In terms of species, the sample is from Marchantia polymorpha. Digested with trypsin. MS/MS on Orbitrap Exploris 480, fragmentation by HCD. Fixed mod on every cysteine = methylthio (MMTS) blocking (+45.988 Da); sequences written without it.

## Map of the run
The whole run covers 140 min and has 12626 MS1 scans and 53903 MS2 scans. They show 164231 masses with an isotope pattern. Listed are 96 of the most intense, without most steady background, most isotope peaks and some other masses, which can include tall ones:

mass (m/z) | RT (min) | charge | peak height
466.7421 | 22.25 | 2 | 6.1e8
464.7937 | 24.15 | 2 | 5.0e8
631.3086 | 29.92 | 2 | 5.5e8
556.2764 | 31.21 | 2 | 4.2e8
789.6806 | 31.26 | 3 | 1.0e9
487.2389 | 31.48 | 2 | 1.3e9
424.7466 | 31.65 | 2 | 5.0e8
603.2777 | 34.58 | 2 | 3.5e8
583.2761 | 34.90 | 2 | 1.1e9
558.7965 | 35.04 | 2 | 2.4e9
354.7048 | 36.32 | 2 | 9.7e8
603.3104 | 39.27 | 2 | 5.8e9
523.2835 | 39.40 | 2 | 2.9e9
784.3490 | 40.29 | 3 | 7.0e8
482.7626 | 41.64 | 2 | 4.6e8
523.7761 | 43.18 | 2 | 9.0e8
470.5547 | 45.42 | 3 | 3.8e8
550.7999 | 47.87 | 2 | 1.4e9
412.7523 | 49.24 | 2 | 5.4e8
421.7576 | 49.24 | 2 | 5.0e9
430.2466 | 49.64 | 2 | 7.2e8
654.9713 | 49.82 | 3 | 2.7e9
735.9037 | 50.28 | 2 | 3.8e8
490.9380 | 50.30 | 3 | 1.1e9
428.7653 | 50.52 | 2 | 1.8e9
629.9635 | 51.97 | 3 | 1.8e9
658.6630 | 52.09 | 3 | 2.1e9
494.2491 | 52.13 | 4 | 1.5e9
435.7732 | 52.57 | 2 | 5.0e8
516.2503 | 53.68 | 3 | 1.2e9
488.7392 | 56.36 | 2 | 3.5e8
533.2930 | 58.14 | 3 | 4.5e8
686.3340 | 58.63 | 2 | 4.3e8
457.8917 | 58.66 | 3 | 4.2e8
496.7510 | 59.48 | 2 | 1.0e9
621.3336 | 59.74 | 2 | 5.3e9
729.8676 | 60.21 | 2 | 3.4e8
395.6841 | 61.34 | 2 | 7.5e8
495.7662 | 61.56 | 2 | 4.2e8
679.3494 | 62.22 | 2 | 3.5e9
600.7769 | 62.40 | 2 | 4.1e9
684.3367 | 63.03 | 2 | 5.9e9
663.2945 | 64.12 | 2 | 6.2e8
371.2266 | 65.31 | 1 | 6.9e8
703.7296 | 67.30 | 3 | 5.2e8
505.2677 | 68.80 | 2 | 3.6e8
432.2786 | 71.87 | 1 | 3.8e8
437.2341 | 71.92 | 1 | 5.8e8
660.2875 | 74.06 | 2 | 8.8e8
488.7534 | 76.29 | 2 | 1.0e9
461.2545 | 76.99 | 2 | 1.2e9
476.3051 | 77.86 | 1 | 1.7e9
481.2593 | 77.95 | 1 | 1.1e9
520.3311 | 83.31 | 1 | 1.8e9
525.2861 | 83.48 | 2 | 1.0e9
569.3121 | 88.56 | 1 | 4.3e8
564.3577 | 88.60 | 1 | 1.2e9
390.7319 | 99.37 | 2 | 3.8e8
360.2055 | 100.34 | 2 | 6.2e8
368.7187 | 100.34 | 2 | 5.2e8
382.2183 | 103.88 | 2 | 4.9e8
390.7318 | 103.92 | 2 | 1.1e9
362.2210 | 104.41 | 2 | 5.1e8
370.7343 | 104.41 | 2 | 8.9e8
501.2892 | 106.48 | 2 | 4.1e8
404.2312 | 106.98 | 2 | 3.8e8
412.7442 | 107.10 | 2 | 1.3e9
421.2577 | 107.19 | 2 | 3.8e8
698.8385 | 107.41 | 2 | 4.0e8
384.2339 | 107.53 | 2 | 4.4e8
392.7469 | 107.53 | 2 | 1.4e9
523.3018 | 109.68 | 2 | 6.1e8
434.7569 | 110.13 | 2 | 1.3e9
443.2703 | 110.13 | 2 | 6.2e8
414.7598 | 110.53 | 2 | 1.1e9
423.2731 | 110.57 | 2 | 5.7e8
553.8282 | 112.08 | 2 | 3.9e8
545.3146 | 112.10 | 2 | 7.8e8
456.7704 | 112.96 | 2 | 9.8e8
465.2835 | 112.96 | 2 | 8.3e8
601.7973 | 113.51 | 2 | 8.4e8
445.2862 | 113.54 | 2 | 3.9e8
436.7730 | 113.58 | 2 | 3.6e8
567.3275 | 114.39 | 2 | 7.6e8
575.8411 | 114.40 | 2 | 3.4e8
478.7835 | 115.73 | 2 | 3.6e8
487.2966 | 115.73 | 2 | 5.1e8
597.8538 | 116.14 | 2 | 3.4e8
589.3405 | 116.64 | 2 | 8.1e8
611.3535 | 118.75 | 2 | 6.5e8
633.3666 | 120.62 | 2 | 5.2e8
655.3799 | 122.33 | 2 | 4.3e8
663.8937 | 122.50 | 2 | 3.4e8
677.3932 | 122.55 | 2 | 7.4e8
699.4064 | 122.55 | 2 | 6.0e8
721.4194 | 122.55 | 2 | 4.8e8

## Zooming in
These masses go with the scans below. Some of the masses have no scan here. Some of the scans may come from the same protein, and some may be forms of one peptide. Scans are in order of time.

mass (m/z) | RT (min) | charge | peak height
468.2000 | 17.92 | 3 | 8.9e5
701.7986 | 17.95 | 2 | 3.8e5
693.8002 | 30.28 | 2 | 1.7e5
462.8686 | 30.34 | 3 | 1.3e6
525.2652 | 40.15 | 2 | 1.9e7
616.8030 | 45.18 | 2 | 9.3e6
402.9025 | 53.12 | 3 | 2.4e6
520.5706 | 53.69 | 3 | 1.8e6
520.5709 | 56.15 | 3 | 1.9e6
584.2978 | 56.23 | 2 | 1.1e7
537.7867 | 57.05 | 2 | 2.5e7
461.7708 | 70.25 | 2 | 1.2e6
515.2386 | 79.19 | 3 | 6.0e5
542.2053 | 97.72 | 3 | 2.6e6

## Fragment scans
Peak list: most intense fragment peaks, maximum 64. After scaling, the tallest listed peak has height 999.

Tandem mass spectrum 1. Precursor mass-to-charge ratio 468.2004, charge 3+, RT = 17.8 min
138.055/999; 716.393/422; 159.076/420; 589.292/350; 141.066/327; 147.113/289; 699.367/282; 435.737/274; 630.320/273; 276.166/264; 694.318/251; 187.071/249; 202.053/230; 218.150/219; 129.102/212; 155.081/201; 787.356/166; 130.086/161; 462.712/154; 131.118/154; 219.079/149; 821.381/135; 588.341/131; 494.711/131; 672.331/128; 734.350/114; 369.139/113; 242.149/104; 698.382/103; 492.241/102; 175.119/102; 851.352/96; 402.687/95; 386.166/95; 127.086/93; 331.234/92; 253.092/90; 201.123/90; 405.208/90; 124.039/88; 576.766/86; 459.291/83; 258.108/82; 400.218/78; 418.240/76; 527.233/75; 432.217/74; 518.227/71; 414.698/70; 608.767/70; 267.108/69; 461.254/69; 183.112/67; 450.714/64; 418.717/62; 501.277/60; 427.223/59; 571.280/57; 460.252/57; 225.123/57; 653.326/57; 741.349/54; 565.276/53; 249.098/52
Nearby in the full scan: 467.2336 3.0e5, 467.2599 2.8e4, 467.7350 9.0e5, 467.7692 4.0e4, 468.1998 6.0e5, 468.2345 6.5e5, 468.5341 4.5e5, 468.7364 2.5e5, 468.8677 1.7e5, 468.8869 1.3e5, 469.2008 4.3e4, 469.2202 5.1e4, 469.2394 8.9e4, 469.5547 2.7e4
Peak labels: 175.12: y_1 +R, 276.17: y_2 +T, 405.21: y_3 +E, 492.24: y_4 +S, 589.29: y_5 +P, 851.35: y_7 +DM(ox), 494.71: y_8²⁺ +H, 608.77: y_10²⁺ +VE, 187.07: b_2 +GE, 571.28: y_5-H2O, 672.33: y_6-CH4SO, 787.36: y_7-CH4SO, 462.71: y_8-CH4SO²⁺, 576.77: y_10-CH4SO²⁺, 159.08: a_2
Call: GEVEHDM(ox)PSETR, probability 0.99
Source protein: RCK N-terminal domain-containing protein (MARPO_0055s0072, A0A2R6WVD4)

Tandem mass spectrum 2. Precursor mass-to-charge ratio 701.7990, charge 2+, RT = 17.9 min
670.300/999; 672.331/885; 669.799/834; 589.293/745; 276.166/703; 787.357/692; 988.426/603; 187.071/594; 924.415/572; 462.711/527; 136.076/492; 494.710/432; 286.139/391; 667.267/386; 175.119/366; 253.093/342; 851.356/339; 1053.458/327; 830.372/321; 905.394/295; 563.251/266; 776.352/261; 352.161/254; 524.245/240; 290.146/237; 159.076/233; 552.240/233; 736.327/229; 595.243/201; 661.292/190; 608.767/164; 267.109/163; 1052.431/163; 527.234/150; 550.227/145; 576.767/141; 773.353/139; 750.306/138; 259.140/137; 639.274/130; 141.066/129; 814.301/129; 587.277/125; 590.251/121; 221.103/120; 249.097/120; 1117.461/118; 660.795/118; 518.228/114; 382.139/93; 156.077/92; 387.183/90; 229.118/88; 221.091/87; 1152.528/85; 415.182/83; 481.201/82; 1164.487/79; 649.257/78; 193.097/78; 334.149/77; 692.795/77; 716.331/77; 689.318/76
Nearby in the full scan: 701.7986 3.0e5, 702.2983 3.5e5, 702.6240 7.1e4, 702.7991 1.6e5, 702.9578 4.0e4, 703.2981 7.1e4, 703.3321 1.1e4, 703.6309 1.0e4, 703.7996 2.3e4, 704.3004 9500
Same neutral mass as scan 1, in a different charge state and at about the same time. Recurring here: that scan's b_2, y_1, y_2, y_5, y_7, y_8²⁺ and y_10²⁺.
Peak labels: 175.12: y_1 +R, 276.17: y_2 +T, 589.29: y_5 +PSE, 736.33: y_6 +M(ox), 851.36: y_7 +D, 494.71: y_8²⁺ +H, 1117.46: y_9 +E, 608.77: y_10²⁺ +V, 187.07: b_2 +GE, 286.14: b_3 +V, 415.18: b_4 +E, 552.24: b_5 +H, 667.27: b_6 +D, 814.30: b_7 +M(ox), 259.14: y_2-NH3, 672.33: y_6-CH4SO, 787.36: y_7-CH4SO, 924.42: y_8-CH4SO, 462.71: y_8-CH4SO²⁺, 1053.46: y_9-CH4SO, 550.23: y_9-H2O²⁺, 1152.53: y_10-CH4SO, 576.77: y_10-CH4SO²⁺, 649.26: b_6-H2O, 750.31: b_7-CH4SO, 1164.49: b_11-CH4SO, 159.08: a_2, 524.25: a_5, 639.27: a_6, 669.80: precursor-CH4SO²⁺, 692.80: precursor-H2O²⁺, 481.20: internal VEHD, 670.30: precursor-CH4SO²⁺ isotope
Call: GEVEHDM(ox)PSETR, probability 0.99
Source protein: RCK N-terminal domain-containing protein (MARPO_0055s0072, A0A2R6WVD4)

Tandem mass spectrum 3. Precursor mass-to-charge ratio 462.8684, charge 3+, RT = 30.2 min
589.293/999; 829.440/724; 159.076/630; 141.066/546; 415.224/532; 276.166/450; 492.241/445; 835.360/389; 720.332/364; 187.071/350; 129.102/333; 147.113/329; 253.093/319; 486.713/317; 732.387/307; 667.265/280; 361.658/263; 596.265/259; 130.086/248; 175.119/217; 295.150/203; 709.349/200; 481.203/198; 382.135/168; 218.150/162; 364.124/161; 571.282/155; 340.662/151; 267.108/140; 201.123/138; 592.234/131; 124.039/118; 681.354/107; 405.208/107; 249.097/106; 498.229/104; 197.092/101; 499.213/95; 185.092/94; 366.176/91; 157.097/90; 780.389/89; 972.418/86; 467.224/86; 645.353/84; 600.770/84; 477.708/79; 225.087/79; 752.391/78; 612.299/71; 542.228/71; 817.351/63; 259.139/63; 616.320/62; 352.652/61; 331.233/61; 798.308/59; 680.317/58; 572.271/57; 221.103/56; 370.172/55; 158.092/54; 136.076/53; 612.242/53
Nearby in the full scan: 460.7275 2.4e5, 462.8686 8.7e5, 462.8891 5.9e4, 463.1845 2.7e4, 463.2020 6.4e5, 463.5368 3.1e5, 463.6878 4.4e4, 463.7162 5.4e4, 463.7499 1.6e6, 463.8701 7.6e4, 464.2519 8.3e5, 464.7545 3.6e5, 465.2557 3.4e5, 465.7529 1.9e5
Relative to scan 1, this peptide measures about 16.00 Da lighter. Recurring here: scan 1's b_2, y_1, y_2, y_3, y_4 and y_5. Shifted by that mass, divided by the ion's charge: that scan's y_7 to 835.36, y_8²⁺ to 486.71, y_10²⁺ to 600.77.
Peak labels: 175.12: y_1 +R, 276.17: y_2 +T, 405.21: y_3 +E, 492.24: y_4 +S, 589.29: y_5 +P, 295.15: y_5²⁺, 720.33: y_6 +M, 835.36: y_7 +D, 972.42: y_8 +H, 486.71: y_8²⁺, 600.77: y_10²⁺ +VE, 187.07: b_2 +GE, 667.27: b_6, 798.31: b_7 +M, 158.09: y_1-NH3, 259.14: y_2-NH3, 571.28: y_5-H2O, 572.27: y_5-NH3, 817.35: y_7-H2O, 477.71: y_8-H2O²⁺, 542.23: y_9-H2O²⁺, 159.08: a_2, 157.10: internal PS-CO, 185.09: internal PS, 249.10: internal EH-H2O, 253.09: internal HD, 267.11: internal EH, 364.12: internal EHD-H2O, 366.18: internal VEH, 382.14: internal EHD, 481.20: internal VEHD
Call: GEVEHDMPSETR, probability 0.99
Source protein: RCK N-terminal domain-containing protein (MARPO_0055s0072, A0A2R6WVD4)

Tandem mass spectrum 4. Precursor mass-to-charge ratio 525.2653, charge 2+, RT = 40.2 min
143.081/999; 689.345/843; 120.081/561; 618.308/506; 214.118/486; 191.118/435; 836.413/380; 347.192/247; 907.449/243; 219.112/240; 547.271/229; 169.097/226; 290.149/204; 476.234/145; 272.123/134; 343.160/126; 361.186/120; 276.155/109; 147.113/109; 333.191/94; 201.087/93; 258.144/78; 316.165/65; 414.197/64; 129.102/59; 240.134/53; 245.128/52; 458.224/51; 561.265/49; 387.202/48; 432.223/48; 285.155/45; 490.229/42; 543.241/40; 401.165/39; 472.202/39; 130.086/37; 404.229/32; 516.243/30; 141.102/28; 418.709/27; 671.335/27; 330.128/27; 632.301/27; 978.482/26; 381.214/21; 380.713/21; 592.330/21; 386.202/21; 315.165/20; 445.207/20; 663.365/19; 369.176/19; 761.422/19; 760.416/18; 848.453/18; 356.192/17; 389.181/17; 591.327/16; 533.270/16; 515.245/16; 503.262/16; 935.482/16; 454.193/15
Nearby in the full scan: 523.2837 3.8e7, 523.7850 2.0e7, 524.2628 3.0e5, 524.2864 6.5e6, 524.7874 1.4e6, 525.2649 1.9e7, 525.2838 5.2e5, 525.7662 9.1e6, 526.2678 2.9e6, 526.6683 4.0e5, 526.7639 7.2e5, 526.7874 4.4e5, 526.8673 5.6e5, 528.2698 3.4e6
Peak labels: 147.11: y_1 +K, 276.16: y_2 +E, 347.19: y_3 +A, 476.23: y_4 +E, 547.27: y_5 +A, 618.31: y_6 +A, 689.35: y_7 +A, 836.41: y_8 +F, 418.71: y_8²⁺, 907.45: y_9 +A, 978.48: y_10 +A, 143.08: b_2 +AA, 214.12: b_3 +A, 361.19: b_4 +F, 432.22: b_5 +A, 503.26: b_6 +A, 129.10: y_1-H2O, 130.09: y_1-NH3, 258.14: y_2-H2O, 458.22: y_4-H2O, 671.34: y_7-H2O, 333.19: a_4, 404.23: a_5, 191.12: internal AF-CO, 201.09: internal AE, 219.11: internal AF, 272.12: internal AAE, 290.15: internal AAF, 330.13: internal EAE, 343.16: internal AAAE, 401.17: internal AEAE, 120.08: imm(F)
Call: AAAFAAAEAEK, probability 0.99
Source protein: RCK N-terminal domain-containing protein (MARPO_0055s0072, A0A2R6WVD4)

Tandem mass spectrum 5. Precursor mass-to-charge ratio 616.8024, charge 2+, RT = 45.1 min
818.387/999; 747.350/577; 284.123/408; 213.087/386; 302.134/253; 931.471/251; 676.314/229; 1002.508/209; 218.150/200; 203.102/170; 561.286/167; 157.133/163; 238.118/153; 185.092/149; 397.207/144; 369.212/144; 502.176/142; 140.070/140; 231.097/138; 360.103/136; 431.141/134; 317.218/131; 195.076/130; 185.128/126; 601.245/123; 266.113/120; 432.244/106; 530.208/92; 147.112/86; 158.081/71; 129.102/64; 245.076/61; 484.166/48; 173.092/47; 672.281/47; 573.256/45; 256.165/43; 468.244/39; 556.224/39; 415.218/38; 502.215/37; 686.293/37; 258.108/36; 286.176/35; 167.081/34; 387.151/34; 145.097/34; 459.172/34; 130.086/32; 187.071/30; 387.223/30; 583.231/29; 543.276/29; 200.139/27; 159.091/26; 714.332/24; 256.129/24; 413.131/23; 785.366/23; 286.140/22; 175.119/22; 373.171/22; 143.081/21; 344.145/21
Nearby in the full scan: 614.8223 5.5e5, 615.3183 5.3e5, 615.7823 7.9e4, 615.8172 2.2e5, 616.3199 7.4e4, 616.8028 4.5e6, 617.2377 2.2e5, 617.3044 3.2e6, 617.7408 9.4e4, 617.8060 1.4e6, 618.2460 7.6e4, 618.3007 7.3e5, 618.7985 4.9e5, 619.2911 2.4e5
Peak labels: 147.11: y_1 +K, 218.15: y_2 +A, 317.22: y_3 +V, 432.24: y_4 +D, 561.29: y_5 +E, 676.31: y_6 +D, 747.35: y_7 +A, 818.39: y_8 +A, 931.47: y_9 +L, 1002.51: y_10 +A, 231.10: b_2 +ET, 302.13: b_3 +A, 415.22: b_4 +L, 129.10: y_1-H2O, 130.09: y_1-NH3, 200.14: y_2-H2O, 543.28: y_5-H2O, 213.09: b_2-H2O, 284.12: b_3-H2O, 397.21: b_4-H2O, 468.24: b_5-H2O, 203.10: a_2, 387.22: a_4, 143.08: internal AA, 145.10: internal TA-CO, 157.13: internal AL-CO, 173.09: internal TA, 185.13: internal AL, 187.07: internal AD, 245.08: internal DE, 256.17: internal ALA, 258.11: internal AAD, 286.14: internal DVA, 286.18: internal TAL, 344.15: internal EDV, 360.10: internal DED, 387.15: internal AADE, 431.14: internal ADED, 459.17: internal DEDV
Call: ETALAADEDVAK, probability 0.99
Source protein: RCK N-terminal domain-containing protein (MARPO_0055s0072, A0A2R6WVD4)

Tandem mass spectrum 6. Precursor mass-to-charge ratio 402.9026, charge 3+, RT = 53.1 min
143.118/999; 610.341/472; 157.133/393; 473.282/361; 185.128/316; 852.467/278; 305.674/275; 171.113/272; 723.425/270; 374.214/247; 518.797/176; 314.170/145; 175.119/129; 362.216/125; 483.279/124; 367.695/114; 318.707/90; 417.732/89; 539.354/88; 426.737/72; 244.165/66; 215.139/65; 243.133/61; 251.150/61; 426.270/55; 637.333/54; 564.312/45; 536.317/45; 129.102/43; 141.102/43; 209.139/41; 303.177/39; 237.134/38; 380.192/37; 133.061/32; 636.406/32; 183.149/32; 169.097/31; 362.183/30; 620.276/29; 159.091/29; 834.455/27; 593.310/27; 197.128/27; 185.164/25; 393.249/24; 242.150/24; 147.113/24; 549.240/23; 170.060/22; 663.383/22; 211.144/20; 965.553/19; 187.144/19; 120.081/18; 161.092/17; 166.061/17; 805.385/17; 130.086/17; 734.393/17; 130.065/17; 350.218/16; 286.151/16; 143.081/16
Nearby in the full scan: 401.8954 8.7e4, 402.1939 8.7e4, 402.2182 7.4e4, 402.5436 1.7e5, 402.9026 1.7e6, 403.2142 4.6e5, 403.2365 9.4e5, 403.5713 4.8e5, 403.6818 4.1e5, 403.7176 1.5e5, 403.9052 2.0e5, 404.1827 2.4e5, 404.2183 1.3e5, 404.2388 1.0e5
Peak labels: 175.12: y_1 +R, 303.18: y_2 +Q, 374.21: y_3 +A, 473.28: y_4 +V, 610.34: y_5 +H, 305.67: y_5²⁺, 723.43: y_6 +L, 362.22: y_6²⁺, 852.47: y_7 +E, 426.74: y_7²⁺, 965.55: y_8 +L, 483.28: y_8²⁺, 518.80: y_9²⁺ +A, 171.11: b_2 +AV, 242.15: b_3 +A, 286.15: y_2-NH3, 593.31: y_5-NH3, 834.46: y_7-H2O, 417.73: y_7-H2O²⁺, 143.12: a_2, 157.13: internal AL-CO, 185.13: internal AL, 209.14: internal HV-CO, 215.14: internal LE-CO, 237.13: internal HV, 243.13: internal LE, 251.15: internal LH, 314.17: internal ALE, 350.22: internal LHV, 362.18: internal ELH-H2O, 380.19: internal ELH
Call: AVALELHVAQR, probability 0.99
Source protein: RCK N-terminal domain-containing protein (MARPO_0055s0072, A0A2R6WVD4)

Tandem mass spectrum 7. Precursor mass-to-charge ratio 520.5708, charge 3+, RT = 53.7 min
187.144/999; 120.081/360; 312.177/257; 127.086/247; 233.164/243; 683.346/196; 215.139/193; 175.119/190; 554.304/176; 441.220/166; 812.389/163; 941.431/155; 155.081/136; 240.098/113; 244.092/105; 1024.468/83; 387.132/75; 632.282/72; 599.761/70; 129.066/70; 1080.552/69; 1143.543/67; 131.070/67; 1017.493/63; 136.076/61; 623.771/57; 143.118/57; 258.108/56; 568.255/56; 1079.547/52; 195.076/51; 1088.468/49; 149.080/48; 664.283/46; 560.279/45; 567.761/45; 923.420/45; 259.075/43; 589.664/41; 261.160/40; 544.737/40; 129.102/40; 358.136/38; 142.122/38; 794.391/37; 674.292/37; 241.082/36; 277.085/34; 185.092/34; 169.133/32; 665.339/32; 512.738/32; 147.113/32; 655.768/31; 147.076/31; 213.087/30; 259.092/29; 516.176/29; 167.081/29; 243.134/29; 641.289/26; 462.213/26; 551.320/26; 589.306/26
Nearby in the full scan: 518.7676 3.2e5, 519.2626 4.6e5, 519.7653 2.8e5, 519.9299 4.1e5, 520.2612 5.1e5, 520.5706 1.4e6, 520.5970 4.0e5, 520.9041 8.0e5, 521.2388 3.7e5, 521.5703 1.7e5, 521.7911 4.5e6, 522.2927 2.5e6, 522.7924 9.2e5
Peak labels: 175.12: y_1 +R, 312.18: y_2 +H, 441.22: y_3 +E, 554.30: y_4 +L, 683.35: y_5 +E, 812.39: y_6 +E, 941.43: y_7 +E, 1088.47: y_8 +M(ox), 544.74: y_8²⁺, 215.14: b_2 +TL, 665.34: y_5-H2O, 923.42: y_7-H2O, 462.21: y_7-H2O²⁺, 1024.47: y_8-CH4SO, 512.74: y_8-CH4SO²⁺, 599.76: y_9-H2O²⁺, 664.28: y_10-H2O²⁺, 187.14: a_2, 240.10: internal EQ-H2O, 241.08: internal EE-H2O, 243.13: internal LE, 258.11: internal EQ, 259.08: internal M(ox)E-H2O, 259.09: internal EE, 277.09: internal M(ox)E
Call: TLEQM(ox)EEELEHR, probability 0.99
Source protein: RCK N-terminal domain-containing protein (MARPO_0055s0072, A0A2R6WVD4)

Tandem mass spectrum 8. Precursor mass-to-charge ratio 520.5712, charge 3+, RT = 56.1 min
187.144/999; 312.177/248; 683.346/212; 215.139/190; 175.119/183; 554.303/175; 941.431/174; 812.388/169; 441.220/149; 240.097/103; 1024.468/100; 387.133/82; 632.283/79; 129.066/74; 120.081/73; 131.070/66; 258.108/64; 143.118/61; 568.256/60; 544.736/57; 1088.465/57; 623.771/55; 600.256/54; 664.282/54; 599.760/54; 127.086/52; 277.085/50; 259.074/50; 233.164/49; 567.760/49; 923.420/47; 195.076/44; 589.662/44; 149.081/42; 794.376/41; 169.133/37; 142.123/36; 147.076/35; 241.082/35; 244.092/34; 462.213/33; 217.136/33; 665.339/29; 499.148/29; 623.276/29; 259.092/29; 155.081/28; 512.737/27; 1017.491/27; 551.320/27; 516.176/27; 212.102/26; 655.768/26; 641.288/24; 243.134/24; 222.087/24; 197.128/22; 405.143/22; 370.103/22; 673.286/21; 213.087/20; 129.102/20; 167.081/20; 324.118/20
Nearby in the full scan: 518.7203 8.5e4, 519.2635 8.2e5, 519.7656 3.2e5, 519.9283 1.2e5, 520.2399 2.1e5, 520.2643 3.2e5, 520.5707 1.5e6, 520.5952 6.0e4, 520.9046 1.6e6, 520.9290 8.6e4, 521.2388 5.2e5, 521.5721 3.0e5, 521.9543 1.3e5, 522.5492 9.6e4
The same precursor as scan 7, but 2 min later. The peaks in common include scan 7's y_2, y_3, y_4, y_5, y_6, y_7, y_8 and y_8²⁺.
Peak labels: 175.12: y_1 +R, 312.18: y_2 +H, 441.22: y_3 +E, 554.30: y_4 +L, 683.35: y_5 +E, 812.39: y_6 +E, 941.43: y_7 +E, 1088.47: y_8 +M(ox), 544.74: y_8²⁺, 673.29: y_10²⁺ +EQ, 215.14: b_2 +TL, 665.34: y_5-H2O, 794.38: y_6-H2O, 923.42: y_7-H2O, 462.21: y_7-H2O²⁺, 1024.47: y_8-CH4SO, 512.74: y_8-CH4SO²⁺, 599.76: y_9-H2O²⁺, 600.26: y_9-NH3²⁺, 641.29: y_10-CH4SO²⁺, 664.28: y_10-H2O²⁺, 197.13: b_2-H2O, 187.14: a_2, 240.10: internal EQ-H2O, 241.08: internal EE-H2O, 243.13: internal LE, 258.11: internal EQ, 259.07: internal M(ox)E-H2O, 259.09: internal EE, 277.09: internal M(ox)E, 387.13: internal EQM(ox)-H2O, 405.14: internal EQM(ox)
Call: TLEQM(ox)EEELEHR, probability 0.99
Source protein: RCK N-terminal domain-containing protein (MARPO_0055s0072, A0A2R6WVD4)

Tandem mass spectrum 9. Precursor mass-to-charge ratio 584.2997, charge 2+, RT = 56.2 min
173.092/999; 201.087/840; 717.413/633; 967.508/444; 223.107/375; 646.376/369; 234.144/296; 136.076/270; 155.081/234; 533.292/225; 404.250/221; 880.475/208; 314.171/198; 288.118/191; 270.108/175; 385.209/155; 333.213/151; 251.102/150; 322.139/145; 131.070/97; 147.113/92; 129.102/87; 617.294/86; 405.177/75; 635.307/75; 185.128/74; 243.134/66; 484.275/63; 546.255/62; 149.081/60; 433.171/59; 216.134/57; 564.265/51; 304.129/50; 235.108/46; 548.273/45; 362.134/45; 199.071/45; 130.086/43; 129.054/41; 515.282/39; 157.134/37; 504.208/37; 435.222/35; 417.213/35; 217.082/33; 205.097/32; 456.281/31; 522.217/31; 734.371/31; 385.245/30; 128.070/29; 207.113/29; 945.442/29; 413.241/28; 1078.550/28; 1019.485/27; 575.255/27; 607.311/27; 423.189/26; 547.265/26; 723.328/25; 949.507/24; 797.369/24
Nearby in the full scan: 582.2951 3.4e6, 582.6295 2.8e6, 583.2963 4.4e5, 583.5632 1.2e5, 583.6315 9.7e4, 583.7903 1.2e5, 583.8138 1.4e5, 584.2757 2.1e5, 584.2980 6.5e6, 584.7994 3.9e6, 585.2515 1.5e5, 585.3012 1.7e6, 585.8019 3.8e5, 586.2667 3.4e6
Peak labels: 147.11: y_1 +K, 234.14: y_2 +S, 333.21: y_3 +V, 404.25: y_4 +A, 533.29: y_5 +E, 646.38: y_6 +L, 717.41: y_7 +A, 880.48: y_8 +Y, 967.51: y_9 +S, 201.09: b_2 +AE, 288.12: b_3 +S, 522.22: b_5 +YA, 635.31: b_6 +L, 129.10: y_1-H2O, 130.09: y_1-NH3, 216.13: y_2-H2O, 515.28: y_5-H2O, 270.11: b_3-H2O, 433.17: b_4-H2O, 504.21: b_5-H2O, 617.29: b_6-H2O, 173.09: a_2, 607.31: a_6, 157.13: internal AL-CO, 185.13: internal AL, 199.07: internal ES-H2O, 207.11: internal YA-CO, 217.08: internal ES, 223.11: internal SY-CO, 235.11: internal YA, 243.13: internal LE, 251.10: internal SY, 304.13: internal SYA-H2O, 314.17: internal ALE, 322.14: internal SYA, 385.21: internal ALEA, 413.24: internal LEAV, 435.22: internal SYAL, 136.08: imm(Y)
Call: AESYALEAVSK, probability 0.99
Source protein: RCK N-terminal domain-containing protein (MARPO_0055s0072, A0A2R6WVD4)

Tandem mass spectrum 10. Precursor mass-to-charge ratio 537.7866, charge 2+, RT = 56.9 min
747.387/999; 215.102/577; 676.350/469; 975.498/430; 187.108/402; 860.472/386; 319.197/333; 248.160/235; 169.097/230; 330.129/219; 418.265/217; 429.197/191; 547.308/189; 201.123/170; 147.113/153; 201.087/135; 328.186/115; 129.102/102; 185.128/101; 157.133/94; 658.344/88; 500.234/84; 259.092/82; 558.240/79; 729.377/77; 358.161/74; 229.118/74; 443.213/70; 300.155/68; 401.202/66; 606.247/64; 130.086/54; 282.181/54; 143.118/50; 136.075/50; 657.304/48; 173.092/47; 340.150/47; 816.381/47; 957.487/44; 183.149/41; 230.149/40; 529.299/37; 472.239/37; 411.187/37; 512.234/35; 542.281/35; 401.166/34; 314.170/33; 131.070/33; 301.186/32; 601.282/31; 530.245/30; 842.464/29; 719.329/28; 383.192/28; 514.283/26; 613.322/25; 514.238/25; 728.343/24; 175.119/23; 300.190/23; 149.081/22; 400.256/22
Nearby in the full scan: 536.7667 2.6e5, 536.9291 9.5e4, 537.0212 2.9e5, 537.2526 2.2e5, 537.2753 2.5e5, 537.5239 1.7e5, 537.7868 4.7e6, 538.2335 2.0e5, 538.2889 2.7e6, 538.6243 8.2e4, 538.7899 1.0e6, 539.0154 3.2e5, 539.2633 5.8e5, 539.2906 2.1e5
Peak labels: 147.11: y_1 +K, 248.16: y_2 +T, 319.20: y_3 +A, 418.27: y_4 +V, 547.31: y_5 +E, 676.35: y_6 +E, 747.39: y_7 +A, 860.47: y_8 +I, 975.50: y_9 +D, 215.10: b_2 +VD, 328.19: b_3 +I, 657.30: b_6 +AEE, 129.10: y_1-H2O, 130.09: y_1-NH3, 230.15: y_2-H2O, 301.19: y_3-H2O, 400.26: y_4-H2O, 529.30: y_5-H2O, 658.34: y_6-H2O, 729.38: y_7-H2O, 842.46: y_8-H2O, 957.49: y_9-H2O, 187.11: a_2, 300.19: a_3, 157.13: internal IA-CO, 173.09: internal AT, 185.13: internal IA, 201.09: internal AE, 201.12: internal DI-CO, 229.12: internal DI, 259.09: internal EE, 300.16: internal DIA, 314.17: internal IAE, 330.13: internal AEE, 340.15: internal EEV-H2O, 358.16: internal EEV, 401.20: internal EVAT, 429.20: internal DIAE, 443.21: internal IAEE
Call: VDIAEEVATK, probability 0.99
Source protein: RCK N-terminal domain-containing protein (MARPO_0055s0072, A0A2R6WVD4)

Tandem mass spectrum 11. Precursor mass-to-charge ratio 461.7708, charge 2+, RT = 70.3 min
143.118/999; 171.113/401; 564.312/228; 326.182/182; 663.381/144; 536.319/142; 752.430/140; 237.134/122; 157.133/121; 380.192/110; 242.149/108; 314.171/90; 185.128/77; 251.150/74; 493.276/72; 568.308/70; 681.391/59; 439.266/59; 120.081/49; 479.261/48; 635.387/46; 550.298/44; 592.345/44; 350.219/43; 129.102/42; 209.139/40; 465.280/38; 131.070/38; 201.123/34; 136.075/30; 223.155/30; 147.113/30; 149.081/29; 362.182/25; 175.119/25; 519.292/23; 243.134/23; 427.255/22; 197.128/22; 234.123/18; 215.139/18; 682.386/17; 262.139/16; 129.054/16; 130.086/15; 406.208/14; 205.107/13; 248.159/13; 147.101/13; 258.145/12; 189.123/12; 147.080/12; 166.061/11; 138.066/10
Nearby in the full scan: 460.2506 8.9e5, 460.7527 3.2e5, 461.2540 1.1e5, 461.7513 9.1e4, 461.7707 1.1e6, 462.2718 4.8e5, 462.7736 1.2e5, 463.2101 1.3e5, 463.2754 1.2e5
Compared with scan 6, the neutral mass is about 284.16 Da lighter. Recurring here: that scan's b_2 and b_3. Shifted by that mass: that scan's y_4 to 189.12 (y_2 here), y_5 to 326.18 (y_3 here), y_6 to 439.27 (y_4 here), y_7 to 568.31 (y_5 here), y_8 to 681.39 (y_6 here).
Peak labels: 189.12: y_2 +VA, 326.18: y_3 +H, 439.27: y_4 +L, 568.31: y_5 +E, 681.39: y_6 +L, 752.43: y_7 +A, 171.11: b_2 +AV, 242.15: b_3 +A, 550.30: y_5-H2O, 663.38: y_6-H2O, 143.12: a_2, 157.13: internal AL-CO, 185.13: internal AL, 209.14: internal HV-CO, 215.14: internal LE-CO, 223.16: internal LH-CO, 237.13: internal HV, 243.13: internal LE, 251.15: internal LH, 314.17: internal ALE, 350.22: internal LHV, 362.18: internal ELH-H2O, 380.19: internal ELH, 427.26: internal ALEL, 479.26: internal ELHV, 493.28: internal LELH
Call: AVALELHVA, probability 0.99
Source protein: RCK N-terminal domain-containing protein (MARPO_0055s0072, A0A2R6WVD4)

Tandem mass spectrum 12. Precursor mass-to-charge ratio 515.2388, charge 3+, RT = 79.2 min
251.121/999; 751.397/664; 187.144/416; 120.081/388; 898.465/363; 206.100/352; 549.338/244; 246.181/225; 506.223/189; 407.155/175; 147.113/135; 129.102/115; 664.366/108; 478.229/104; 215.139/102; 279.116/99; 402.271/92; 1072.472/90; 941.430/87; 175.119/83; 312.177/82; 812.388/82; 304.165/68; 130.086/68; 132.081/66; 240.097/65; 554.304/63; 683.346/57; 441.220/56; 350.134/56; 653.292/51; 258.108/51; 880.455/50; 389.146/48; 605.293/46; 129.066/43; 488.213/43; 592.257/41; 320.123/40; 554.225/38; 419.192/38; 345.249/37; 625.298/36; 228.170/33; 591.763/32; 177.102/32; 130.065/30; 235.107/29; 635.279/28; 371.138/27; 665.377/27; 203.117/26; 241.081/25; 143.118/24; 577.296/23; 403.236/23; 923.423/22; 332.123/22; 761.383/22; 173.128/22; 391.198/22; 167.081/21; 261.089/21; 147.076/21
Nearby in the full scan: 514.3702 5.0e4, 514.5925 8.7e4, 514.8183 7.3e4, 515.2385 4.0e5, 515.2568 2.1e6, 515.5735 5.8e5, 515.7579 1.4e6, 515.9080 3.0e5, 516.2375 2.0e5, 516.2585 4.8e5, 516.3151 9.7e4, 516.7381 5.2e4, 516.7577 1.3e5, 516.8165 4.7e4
Relative to scan 7, the neutral mass is about 16.00 Da lighter. Shared peaks include that scan's b_2, y_1, y_2, y_3, y_4, y_5, y_6 and y_7. Moved by the same mass: that scan's y_8 to 1072.47.
Peak labels: 175.12: y_1 +R, 312.18: y_2 +H, 441.22: y_3 +E, 554.30: y_4 +L, 683.35: y_5 +E, 812.39: y_6 +E, 941.43: y_7 +E, 1072.47: y_8 +M, 215.14: b_2 +TL, 923.42: y_7-H2O, 591.76: y_9-H2O²⁺, 592.26: y_9-NH3²⁺, 187.14: a_2
Call: TLEQMEEELEHR, probability 0.99
Source protein: RCK N-terminal domain-containing protein (MARPO_0055s0072, A0A2R6WVD4)

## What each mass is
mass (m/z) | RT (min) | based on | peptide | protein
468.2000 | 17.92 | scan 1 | GEVEHDM(ox)PSETR | RCK N-terminal domain-containing protein (A0A2R6WVD4)
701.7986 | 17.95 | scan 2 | GEVEHDM(ox)PSETR | RCK N-terminal domain-containing protein (A0A2R6WVD4)
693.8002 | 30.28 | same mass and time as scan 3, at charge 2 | GEVEHDMPSETR | RCK N-terminal domain-containing protein (A0A2R6WVD4)
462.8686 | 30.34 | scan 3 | GEVEHDMPSETR | RCK N-terminal domain-containing protein (A0A2R6WVD4)
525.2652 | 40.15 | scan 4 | AAAFAAAEAEK | RCK N-terminal domain-containing protein (A0A2R6WVD4)
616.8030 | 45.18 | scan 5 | ETALAADEDVAK | RCK N-terminal domain-containing protein (A0A2R6WVD4)
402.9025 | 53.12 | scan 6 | AVALELHVAQR | RCK N-terminal domain-containing protein (A0A2R6WVD4)
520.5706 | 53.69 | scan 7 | TLEQM(ox)EEELEHR | RCK N-terminal domain-containing protein (A0A2R6WVD4)
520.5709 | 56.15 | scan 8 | TLEQM(ox)EEELEHR | RCK N-terminal domain-containing protein (A0A2R6WVD4)
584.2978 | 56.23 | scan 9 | AESYALEAVSK | RCK N-terminal domain-containing protein (A0A2R6WVD4)
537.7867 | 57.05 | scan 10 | VDIAEEVATK | RCK N-terminal domain-containing protein (A0A2R6WVD4)
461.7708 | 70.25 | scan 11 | AVALELHVA | RCK N-terminal domain-containing protein (A0A2R6WVD4)
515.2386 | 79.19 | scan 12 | TLEQMEEELEHR | RCK N-terminal domain-containing protein (A0A2R6WVD4)
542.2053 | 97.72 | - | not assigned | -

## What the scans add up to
- Scans 1, 2, 3, 4, 5, 6, 7, 8, 9, 10, 11 and 12: 8 peptides of RCK N-terminal domain-containing protein (MARPO_0055s0072, A0A2R6WVD4). These scans cover residues 458-469, 477-487, 498-519, 527-550 and 559-568 of its 1321 residues.